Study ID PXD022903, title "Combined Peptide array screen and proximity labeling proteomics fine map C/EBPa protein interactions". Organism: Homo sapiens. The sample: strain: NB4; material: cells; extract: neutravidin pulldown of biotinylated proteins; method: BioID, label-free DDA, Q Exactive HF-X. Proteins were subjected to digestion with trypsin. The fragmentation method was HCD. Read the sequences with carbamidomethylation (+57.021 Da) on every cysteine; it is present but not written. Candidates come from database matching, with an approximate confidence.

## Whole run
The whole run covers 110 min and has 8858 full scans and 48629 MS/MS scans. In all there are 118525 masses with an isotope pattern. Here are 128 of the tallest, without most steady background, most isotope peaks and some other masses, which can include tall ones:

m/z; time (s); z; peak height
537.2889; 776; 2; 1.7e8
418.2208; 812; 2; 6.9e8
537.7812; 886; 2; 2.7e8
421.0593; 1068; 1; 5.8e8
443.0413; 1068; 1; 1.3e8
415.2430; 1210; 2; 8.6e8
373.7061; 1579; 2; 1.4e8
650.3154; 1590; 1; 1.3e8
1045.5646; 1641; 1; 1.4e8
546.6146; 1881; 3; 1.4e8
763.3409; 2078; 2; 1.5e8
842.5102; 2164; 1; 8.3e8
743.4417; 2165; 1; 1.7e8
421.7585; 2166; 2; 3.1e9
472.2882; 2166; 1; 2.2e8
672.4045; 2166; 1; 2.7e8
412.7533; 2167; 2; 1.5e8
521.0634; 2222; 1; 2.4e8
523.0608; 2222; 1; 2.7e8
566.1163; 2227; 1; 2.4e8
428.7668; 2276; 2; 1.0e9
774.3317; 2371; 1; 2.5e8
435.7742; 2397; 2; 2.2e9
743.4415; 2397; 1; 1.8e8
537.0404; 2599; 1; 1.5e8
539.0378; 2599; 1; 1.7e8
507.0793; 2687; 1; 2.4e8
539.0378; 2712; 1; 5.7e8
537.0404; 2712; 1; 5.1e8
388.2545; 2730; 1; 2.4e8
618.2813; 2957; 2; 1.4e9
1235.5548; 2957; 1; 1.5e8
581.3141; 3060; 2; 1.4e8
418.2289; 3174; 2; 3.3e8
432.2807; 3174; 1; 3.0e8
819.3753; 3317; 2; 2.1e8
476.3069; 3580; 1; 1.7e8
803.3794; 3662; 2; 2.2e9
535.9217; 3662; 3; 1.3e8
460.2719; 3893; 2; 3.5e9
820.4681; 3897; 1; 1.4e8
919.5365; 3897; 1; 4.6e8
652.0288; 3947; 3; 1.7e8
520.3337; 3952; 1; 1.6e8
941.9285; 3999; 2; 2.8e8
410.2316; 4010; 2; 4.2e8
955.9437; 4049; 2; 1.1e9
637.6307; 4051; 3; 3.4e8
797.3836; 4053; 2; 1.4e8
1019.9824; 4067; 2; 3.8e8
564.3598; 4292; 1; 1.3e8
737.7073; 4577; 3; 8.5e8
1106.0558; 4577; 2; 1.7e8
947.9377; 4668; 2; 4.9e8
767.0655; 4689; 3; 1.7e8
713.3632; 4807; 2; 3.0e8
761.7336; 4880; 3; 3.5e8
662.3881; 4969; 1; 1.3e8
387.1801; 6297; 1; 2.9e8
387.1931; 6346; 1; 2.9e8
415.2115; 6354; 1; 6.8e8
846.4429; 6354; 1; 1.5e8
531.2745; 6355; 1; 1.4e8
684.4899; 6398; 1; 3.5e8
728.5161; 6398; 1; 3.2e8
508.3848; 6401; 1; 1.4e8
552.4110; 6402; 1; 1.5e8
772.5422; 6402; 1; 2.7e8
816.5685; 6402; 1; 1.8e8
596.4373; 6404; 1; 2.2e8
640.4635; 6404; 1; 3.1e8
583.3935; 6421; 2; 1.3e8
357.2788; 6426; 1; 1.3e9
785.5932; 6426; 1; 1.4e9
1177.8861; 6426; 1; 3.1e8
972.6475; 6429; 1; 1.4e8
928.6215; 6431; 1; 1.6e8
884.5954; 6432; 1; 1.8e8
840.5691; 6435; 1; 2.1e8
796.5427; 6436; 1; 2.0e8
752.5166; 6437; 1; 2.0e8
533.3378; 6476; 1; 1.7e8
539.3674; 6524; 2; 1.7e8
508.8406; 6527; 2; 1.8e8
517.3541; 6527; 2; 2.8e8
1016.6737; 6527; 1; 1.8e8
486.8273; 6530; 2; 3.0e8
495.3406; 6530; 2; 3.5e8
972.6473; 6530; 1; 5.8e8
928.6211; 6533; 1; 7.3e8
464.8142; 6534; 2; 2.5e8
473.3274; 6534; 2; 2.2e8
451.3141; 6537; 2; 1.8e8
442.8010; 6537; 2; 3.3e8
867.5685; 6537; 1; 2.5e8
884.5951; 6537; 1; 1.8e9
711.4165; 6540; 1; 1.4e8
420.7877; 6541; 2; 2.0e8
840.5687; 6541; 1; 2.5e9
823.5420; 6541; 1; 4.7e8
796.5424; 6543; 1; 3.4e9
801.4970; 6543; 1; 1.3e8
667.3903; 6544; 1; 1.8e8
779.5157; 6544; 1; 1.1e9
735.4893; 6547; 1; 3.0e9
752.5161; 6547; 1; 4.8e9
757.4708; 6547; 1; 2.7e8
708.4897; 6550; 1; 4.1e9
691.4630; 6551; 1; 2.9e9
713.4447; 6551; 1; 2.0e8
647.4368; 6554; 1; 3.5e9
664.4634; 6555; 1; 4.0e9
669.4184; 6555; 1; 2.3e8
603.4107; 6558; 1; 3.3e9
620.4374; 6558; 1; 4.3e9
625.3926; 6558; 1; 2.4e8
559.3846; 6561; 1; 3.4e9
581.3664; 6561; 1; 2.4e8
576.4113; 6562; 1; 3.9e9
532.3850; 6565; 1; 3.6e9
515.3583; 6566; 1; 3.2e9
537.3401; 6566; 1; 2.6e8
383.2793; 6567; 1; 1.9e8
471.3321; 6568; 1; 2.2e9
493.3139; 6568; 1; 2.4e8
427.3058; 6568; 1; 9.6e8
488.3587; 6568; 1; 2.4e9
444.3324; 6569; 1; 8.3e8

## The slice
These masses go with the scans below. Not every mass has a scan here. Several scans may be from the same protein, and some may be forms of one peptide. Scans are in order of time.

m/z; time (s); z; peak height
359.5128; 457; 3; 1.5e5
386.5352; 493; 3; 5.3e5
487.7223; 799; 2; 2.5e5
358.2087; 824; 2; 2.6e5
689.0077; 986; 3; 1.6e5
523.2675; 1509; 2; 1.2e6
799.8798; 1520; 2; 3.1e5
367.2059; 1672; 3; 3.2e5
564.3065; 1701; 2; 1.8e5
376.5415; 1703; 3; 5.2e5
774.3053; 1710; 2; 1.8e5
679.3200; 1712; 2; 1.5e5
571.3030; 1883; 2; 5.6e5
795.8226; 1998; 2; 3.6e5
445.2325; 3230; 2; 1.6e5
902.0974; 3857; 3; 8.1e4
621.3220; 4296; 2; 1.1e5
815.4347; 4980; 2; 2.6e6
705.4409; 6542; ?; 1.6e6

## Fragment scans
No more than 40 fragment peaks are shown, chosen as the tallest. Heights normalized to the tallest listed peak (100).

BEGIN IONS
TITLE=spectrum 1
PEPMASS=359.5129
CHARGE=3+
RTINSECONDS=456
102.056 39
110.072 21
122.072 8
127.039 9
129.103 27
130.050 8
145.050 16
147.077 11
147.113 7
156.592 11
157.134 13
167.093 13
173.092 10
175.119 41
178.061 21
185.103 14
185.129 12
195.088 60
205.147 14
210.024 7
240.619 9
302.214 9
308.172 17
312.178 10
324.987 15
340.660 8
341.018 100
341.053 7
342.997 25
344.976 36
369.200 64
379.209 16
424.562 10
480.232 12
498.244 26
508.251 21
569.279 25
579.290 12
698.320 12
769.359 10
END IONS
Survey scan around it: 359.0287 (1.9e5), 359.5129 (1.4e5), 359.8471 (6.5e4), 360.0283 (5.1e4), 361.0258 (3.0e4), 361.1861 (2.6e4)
Candidate sequences:
- GHLAEAEGHR, probability 0.99
From: BCL11 transcription factor A (BCL11A, Q9H165)
Assigned peaks:
y3: 369.200
b2: 195.088
y1: 175.119
E immonium: 102.056
y4: 498.244
y5: 569.279
H immonium: 110.072
b5: 508.251
b3: 308.172
b4: 379.209
y3++: 185.103
internal LA-CO: 157.134
a2: 167.093
y6: 698.320
b6: 579.290
internal LA: 185.129
y4-H2O: 480.232
y2++: 156.592
y2: 312.178
y7: 769.359
y4-H2O++: 240.619
y6-H2O++: 340.660

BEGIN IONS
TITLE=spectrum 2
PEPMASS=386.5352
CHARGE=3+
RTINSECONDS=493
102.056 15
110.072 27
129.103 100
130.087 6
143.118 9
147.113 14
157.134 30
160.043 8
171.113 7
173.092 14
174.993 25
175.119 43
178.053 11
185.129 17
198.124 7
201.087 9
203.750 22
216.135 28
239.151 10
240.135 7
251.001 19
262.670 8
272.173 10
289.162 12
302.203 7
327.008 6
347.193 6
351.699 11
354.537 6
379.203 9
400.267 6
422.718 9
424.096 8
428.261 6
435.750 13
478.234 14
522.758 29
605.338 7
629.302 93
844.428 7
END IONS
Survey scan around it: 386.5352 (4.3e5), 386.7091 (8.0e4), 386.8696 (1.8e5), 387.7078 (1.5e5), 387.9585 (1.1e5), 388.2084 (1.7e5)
Candidate sequences:
- LAESKPNENR, probability 0.99
From: Nipped-B-like protein (NIPBL, Q6KC79)
Assigned peaks:
y5: 629.302
y1: 175.119
a2: 157.134
y9++: 522.758
b2: 185.129
E immonium: 102.056
y8-H2O++: 478.234
y2: 289.162
y6++: 379.203
y7++: 422.718
y7: 844.428

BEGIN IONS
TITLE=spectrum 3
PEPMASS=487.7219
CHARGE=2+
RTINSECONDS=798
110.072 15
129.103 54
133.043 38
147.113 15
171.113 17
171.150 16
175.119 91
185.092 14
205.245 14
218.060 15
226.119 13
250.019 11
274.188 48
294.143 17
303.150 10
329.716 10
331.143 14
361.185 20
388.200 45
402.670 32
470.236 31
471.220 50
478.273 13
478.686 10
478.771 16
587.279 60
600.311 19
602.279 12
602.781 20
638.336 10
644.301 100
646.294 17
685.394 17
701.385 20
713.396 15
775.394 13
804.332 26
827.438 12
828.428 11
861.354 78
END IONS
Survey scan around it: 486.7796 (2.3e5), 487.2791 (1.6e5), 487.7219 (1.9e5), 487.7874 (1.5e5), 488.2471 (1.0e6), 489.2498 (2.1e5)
Candidate sequences:
- LGCGPEGER, probability 0.99
From: Protein kinase C alpha type (PRKCA, P17252) (or a close relative)
Assigned peaks:
y6: 644.301
y1: 175.119
y8: 861.354
y5: 587.279
C(cam) immonium: 133.043
y7++: 402.670
y7: 804.332
y3: 361.185
y5++: 294.143
b2: 171.113
internal GC: 218.060
b3: 331.143
a3: 303.150

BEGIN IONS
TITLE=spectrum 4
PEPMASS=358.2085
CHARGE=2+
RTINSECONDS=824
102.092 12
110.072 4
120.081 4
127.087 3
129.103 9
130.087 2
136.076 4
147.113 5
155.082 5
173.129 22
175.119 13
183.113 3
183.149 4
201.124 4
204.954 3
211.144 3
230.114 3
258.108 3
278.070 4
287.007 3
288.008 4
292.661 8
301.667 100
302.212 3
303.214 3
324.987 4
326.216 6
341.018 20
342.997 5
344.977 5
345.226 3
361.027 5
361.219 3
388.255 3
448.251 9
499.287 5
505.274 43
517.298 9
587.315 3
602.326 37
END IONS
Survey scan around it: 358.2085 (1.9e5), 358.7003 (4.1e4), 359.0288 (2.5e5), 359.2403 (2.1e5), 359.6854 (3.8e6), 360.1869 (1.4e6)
Candidate sequences:
- IPGSVSR, probability 0.99
From: BCL11 transcription factor A (BCL11A, Q9H165)
Assigned peaks:
y6++: 301.667
y5: 505.274
y6: 602.326
y1: 175.119
y4: 448.251
y6-H2O++: 292.661
internal PG: 155.082
a2: 183.149
b2: 211.144
y3: 361.219
internal PG-CO: 127.087

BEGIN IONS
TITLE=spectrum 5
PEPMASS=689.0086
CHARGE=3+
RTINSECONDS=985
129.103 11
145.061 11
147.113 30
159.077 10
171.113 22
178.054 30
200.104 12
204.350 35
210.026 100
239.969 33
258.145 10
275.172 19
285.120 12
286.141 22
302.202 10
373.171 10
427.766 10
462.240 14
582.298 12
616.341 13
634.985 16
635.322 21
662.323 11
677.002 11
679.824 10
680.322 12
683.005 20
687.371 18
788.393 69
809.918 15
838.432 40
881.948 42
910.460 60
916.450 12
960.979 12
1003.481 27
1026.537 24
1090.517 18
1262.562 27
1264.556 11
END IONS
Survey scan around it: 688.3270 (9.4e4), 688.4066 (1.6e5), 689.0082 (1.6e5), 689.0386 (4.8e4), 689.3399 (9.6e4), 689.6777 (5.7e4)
Candidate sequences:
- SGTGSGGSTPHISGPGPGRPSSK, probability 0.90
From: BCL11 transcription factor A (BCL11A, Q9H165)
Assigned peaks:
y20++: 910.460
y19++: 881.948
y18++: 838.432
y1: 147.113
y11: 1026.537
precursor-H2O+++: 683.005
y14++: 687.371
y17++: 809.918
y21++: 960.979
internal PGRPSS: 582.298
b4-H2O: 285.120
y1-H2O: 129.103
b2: 145.061
internal ISG: 258.145
Looks chimeric with: IGDSSQGDNNLQK, charge 2, m/z 688.33; its peaks: b2 171.113, y2 275.172, b3 286.141, b4 373.171, y5 616.341, y7 788.393, y8 916.450, y9 1003.481, y10 1090.517, y12 1262.562

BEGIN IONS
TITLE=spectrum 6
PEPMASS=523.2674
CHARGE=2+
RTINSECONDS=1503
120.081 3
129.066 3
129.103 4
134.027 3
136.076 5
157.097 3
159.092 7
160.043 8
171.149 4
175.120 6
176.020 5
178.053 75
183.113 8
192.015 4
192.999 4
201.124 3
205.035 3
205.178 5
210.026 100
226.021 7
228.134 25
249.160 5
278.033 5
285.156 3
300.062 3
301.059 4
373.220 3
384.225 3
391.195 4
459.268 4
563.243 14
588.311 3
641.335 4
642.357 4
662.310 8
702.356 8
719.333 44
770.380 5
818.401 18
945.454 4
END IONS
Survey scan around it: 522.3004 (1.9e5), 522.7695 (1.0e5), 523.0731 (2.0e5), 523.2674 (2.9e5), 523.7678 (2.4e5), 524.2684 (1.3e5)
Candidate sequences:
- GAVVGVGDESR, probability 0.99
From: BCL11 transcription factor A (BCL11A, Q9H165)
Assigned peaks:
y7: 719.333
b3: 228.134
y8: 818.401
y5: 563.243
y6: 662.310
y1: 175.120
y3: 391.195
b5: 384.225
b2: 129.066

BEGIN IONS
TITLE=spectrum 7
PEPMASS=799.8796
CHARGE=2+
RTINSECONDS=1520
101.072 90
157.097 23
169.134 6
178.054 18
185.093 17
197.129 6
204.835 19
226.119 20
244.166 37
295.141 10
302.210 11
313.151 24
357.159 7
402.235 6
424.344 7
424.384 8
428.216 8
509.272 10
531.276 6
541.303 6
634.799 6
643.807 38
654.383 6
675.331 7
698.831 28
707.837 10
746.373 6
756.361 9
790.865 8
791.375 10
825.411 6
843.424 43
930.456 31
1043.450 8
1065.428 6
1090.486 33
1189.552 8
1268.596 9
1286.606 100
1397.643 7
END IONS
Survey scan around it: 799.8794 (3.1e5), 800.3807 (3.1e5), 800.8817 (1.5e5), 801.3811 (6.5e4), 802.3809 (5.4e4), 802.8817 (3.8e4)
Candidate sequences:
- SPQPVCSPAGSEGTPK, probability 0.99
From: Nipped-B-like protein (NIPBL, Q6KC79)
Assigned peaks:
y13: 1286.606
Q immonium: 101.072
y9: 843.424
y13++: 643.807
y2: 244.166
y11: 1090.486
y10: 930.456
y14-H2O++: 698.831
b3: 313.151
a2: 157.097
internal PQ: 226.119
b2: 185.093
b3-H2O: 295.141
y14++: 707.837
b5: 509.272
y15++: 756.361
y13-H2O: 1268.596
y12: 1189.552
y7: 675.331
internal PVC: 357.159
y14-NH3: 1397.643
y8: 746.373
y13-H2O++: 634.799
y4: 402.235
y5: 531.276
y9-H2O: 825.411
internal PV: 197.129
internal PV-CO: 169.134

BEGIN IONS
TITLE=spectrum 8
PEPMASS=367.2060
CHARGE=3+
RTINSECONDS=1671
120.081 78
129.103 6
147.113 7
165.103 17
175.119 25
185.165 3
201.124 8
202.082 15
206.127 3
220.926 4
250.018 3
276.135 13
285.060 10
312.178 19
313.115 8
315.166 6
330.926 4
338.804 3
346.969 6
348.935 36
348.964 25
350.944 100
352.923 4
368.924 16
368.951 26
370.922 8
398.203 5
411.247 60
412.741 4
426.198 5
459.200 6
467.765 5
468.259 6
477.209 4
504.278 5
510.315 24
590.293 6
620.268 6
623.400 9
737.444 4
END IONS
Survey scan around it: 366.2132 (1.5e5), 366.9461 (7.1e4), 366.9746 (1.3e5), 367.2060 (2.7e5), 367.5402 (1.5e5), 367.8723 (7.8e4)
Candidate sequences:
- FQSNLVVHR, probability 0.99
From: BCL11 transcription factor A (BCL11A, Q9H165)
Assigned peaks:
F immonium: 120.081
y3: 411.247
y1: 175.119
y4: 510.315
y2: 312.178
internal SN: 202.082
b2: 276.135
y5: 623.400
internal SNL: 315.166
b5: 590.293
y8-NH3++: 468.259
b4-H2O: 459.200
y8-H2O++: 467.765
b4: 477.209
y6: 737.444
y7++: 412.741
y3++: 206.127

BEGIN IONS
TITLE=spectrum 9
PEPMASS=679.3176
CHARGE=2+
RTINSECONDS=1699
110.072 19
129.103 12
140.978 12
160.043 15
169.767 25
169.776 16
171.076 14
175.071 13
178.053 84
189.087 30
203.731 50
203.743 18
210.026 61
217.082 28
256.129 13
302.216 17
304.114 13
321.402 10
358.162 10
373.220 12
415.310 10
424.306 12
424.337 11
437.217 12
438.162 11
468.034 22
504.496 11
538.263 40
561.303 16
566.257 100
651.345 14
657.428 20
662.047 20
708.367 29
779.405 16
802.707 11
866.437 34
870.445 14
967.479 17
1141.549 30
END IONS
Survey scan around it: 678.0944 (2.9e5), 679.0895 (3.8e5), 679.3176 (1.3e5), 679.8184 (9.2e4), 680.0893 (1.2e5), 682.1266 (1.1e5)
Candidate sequences:
- SESSTSAFSTPTR, probability 0.99
From: PH-interacting protein (PHIP, Q8WWQ0)
Assigned peaks:
y8: 866.437
a2: 189.087
y11: 1141.549
y6: 708.367
b2: 217.082
y9: 967.479
y7: 779.405
y5: 561.303
b3: 304.114
y3: 373.220

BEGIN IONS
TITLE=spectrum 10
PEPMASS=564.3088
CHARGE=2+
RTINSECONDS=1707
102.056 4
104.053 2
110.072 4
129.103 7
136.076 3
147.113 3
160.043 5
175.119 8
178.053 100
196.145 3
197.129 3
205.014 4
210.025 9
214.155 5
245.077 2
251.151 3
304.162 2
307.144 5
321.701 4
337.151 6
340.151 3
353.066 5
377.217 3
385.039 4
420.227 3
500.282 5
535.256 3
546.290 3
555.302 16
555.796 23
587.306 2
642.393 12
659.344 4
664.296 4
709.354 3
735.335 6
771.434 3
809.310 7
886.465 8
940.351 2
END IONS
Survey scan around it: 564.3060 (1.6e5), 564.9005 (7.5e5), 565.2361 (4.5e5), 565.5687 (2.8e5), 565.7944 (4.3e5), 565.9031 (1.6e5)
Candidate sequences:
- QLDEPKLER, probability 0.99
From: Eukaryotic translation initiation factor 4B (EIF4B, P23588)
Assigned peaks:
precursor-NH3++: 555.796
precursor-H2O++: 555.302
y5: 642.393
y1: 175.119
y7: 886.465
y8++: 500.282
a2: 214.155
E immonium: 102.056
y5++: 321.701
y6-H2O++: 377.217
y6: 771.434
b3-NH3: 340.151
y2: 304.162
Looks chimeric with: EETNHSEMAEDLCK, charge 3, m/z 564.90; its peaks: y1 147.113, y2 307.144, y3 420.227, y4 535.256, y5 664.296, y6 735.335

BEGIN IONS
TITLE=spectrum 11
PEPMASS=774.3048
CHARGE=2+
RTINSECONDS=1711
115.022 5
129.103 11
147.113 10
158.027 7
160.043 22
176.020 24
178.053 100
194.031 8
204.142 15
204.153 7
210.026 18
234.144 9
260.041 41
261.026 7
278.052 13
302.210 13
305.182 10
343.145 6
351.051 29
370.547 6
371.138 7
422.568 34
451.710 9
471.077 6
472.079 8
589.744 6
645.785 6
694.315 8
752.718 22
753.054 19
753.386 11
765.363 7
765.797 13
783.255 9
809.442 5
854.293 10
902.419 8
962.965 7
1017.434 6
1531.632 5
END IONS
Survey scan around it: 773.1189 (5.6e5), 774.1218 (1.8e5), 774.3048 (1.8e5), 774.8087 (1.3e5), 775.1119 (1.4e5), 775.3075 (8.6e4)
Candidate sequences:
- CN(-nh3)LCDHACTQASK, probability 0.90
From: BCL11 transcription factor A (BCL11A, Q9H165)
Assigned peaks:
precursor-NH3++: 765.797
y1-H2O: 129.103
b7: 854.293
y1: 147.113
y3: 305.182
y2: 234.144
b6: 783.255
y8++: 451.710
y6: 694.315
y8: 902.419
b3: 371.138
y7: 765.363
y11++: 645.785
y9: 1017.434
a3: 343.145

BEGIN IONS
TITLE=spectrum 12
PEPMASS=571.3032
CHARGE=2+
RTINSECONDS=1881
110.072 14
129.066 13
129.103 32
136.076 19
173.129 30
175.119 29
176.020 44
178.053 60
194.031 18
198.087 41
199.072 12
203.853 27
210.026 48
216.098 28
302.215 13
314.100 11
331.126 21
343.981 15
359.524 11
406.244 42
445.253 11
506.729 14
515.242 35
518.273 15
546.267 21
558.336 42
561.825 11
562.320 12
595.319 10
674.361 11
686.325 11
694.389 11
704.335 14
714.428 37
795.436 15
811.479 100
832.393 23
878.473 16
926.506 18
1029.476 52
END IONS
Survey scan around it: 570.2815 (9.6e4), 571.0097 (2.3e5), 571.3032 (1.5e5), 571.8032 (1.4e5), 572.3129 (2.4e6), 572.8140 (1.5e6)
Candidate sequences:
- TNDPGVLQAAR, probability 0.99
From: Cystatin-F (CST7, O76096)
Assigned peaks:
y8: 811.479
y5: 558.336
y8++: 406.244
b2-H2O: 198.087
y7: 714.428
y1: 175.119
b2: 216.098
b3: 331.126
y9: 926.506
b2-NH3: 199.072
b3-NH3: 314.100
y4: 445.253

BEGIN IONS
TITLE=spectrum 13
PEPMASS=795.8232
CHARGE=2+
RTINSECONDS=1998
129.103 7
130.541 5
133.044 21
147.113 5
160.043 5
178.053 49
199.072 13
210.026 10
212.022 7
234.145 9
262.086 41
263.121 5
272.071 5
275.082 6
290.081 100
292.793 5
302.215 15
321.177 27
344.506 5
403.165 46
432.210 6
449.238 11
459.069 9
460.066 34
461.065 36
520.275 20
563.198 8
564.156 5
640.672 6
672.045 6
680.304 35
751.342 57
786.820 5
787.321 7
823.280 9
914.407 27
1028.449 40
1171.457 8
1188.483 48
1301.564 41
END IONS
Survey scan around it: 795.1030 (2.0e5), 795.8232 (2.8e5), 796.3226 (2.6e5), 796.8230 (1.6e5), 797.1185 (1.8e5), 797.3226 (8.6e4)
Candidate sequences:
- CELCNYACAQSSK, probability 0.99
From: BCL11 transcription factor A (BCL11A, Q9H165) (or a close relative)
Assigned peaks:
b2: 290.081
y7: 751.342
y10: 1188.483
b3: 403.165
a2: 262.086
y11: 1301.564
y9: 1028.449
y6: 680.304
y3: 321.177
y8: 914.407
a1: 133.044
y5: 520.275
y4: 449.238
b6-NH3: 823.280
y2: 234.145
y10-NH3: 1171.457
b4: 563.198
y1-H2O: 129.103
precursor-H2O++ 13C: 787.321
internal CN: 275.082
y4-NH3: 432.210
precursor-H2O++: 786.820
y1: 147.113
b2-H2O: 272.071

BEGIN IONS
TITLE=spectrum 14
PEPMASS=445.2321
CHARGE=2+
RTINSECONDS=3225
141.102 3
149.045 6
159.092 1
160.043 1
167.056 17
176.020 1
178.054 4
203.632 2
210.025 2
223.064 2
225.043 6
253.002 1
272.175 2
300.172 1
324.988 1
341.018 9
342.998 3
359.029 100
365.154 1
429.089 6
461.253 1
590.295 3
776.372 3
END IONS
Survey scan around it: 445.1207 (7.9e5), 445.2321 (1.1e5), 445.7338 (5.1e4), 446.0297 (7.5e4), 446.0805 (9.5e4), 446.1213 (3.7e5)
Candidate sequences:
- LWEAGWK, probability 0.90
From: 5'-3' exoribonuclease 2 (XRN2, Q9H0D6)
Assigned peaks:
y5: 590.295
y6: 776.372
a2: 272.175
y4: 461.253
b2: 300.172
W immonium: 159.092

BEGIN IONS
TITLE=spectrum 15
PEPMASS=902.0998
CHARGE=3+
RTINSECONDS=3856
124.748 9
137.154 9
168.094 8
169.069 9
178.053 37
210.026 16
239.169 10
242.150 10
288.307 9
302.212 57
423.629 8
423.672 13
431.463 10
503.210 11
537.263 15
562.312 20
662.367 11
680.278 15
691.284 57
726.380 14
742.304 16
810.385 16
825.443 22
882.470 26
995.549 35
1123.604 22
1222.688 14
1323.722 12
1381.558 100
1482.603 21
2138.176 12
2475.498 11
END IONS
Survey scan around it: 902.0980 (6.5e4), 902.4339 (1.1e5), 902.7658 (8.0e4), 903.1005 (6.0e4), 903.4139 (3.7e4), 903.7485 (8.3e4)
Candidate sequences:
- KASNPVEVGIQVTPEDDDCLSTSSR, probability 0.90
From: BCL11 transcription factor A (BCL11A, Q9H165)
Assigned peaks:
y12: 1381.558
y12++: 691.284
b10: 995.549
b9: 882.470
b11: 1123.604
b8: 825.443
y13: 1482.603
b11++: 562.312
y7: 810.385
y5: 537.263
b12: 1222.688
b7: 726.380
b13: 1323.722
b13++: 662.367
internal IQ: 242.150

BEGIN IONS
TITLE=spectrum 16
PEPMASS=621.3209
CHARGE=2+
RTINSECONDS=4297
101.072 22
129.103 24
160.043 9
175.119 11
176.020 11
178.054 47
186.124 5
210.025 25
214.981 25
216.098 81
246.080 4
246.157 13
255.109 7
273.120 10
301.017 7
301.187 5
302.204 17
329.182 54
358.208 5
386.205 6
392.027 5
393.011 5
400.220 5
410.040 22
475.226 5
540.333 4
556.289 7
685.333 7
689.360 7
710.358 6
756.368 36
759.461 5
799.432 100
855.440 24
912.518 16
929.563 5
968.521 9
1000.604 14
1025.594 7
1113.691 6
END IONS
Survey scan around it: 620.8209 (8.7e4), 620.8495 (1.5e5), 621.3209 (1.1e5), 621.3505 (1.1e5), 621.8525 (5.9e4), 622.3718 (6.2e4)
Candidate sequences:
- GSQLVAESFFR at M+1, probability 0.99
From: Transcription factor E2F8 (E2F8, A0AVK6)
Assigned peaks:
y6: 756.368
y7: 855.440
Q immonium: 101.072
y1: 175.119
b3: 273.120
y8: 968.521
b3-H2O: 255.109
y5: 685.333
y4: 556.289
b4: 386.205
a4: 358.208

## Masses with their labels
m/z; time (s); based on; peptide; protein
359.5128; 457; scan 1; GHLAEAEGHR; BCL11A
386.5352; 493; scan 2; LAESKPNENR; NIPBL
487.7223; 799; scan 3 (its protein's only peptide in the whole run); LGCGPEGER; PRKCA (or a close relative) (rests on one peptide)
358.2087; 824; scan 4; IPGSVSR; BCL11A
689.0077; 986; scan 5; SGTGSGGSTPHISGPGPGRPSSK; BCL11A
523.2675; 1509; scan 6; GAVVGVGDESR; BCL11A
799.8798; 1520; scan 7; SPQPVCSPAGSEGTPK; NIPBL
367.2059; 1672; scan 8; FQSNLVVHR; BCL11A
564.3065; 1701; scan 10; QLDEPKLER; EIF4B
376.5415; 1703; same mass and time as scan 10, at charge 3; QLDEPKLER; EIF4B
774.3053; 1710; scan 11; CN(-nh3)LCDHACTQASK; BCL11A
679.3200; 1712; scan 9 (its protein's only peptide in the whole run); SESSTSAFSTPTR; PHIP (rests on one peptide)
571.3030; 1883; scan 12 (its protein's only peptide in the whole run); TNDPGVLQAAR; CST7 (rests on one peptide)
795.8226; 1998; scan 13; CELCNYACAQSSK; BCL11A (or a close relative)
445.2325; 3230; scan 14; LWEAGWK; XRN2
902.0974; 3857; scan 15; KASNPVEVGIQVTPEDDDCLSTSSR; BCL11A
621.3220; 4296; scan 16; GSQLVAESFFR at M+1; E2F8
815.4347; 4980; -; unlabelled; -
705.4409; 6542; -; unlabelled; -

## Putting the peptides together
- Scans 1, 4, 5, 6, 8, 11, 13 and 15: 8 peptides of BCL11 transcription factor A (BCL11A, Q9H165). These scans cover residues 94-118, 243-249, 388-396, 407-419, 531-541, 573-582, 714-736 and 772-784 of its 835 residues. 1 of the peptides could also come from a close relative.
- Scans 2 and 7: 2 peptides of Nipped-B-like protein (NIPBL, Q6KC79). These scans cover residues 274-289 and 620-629 of its 2804 residues.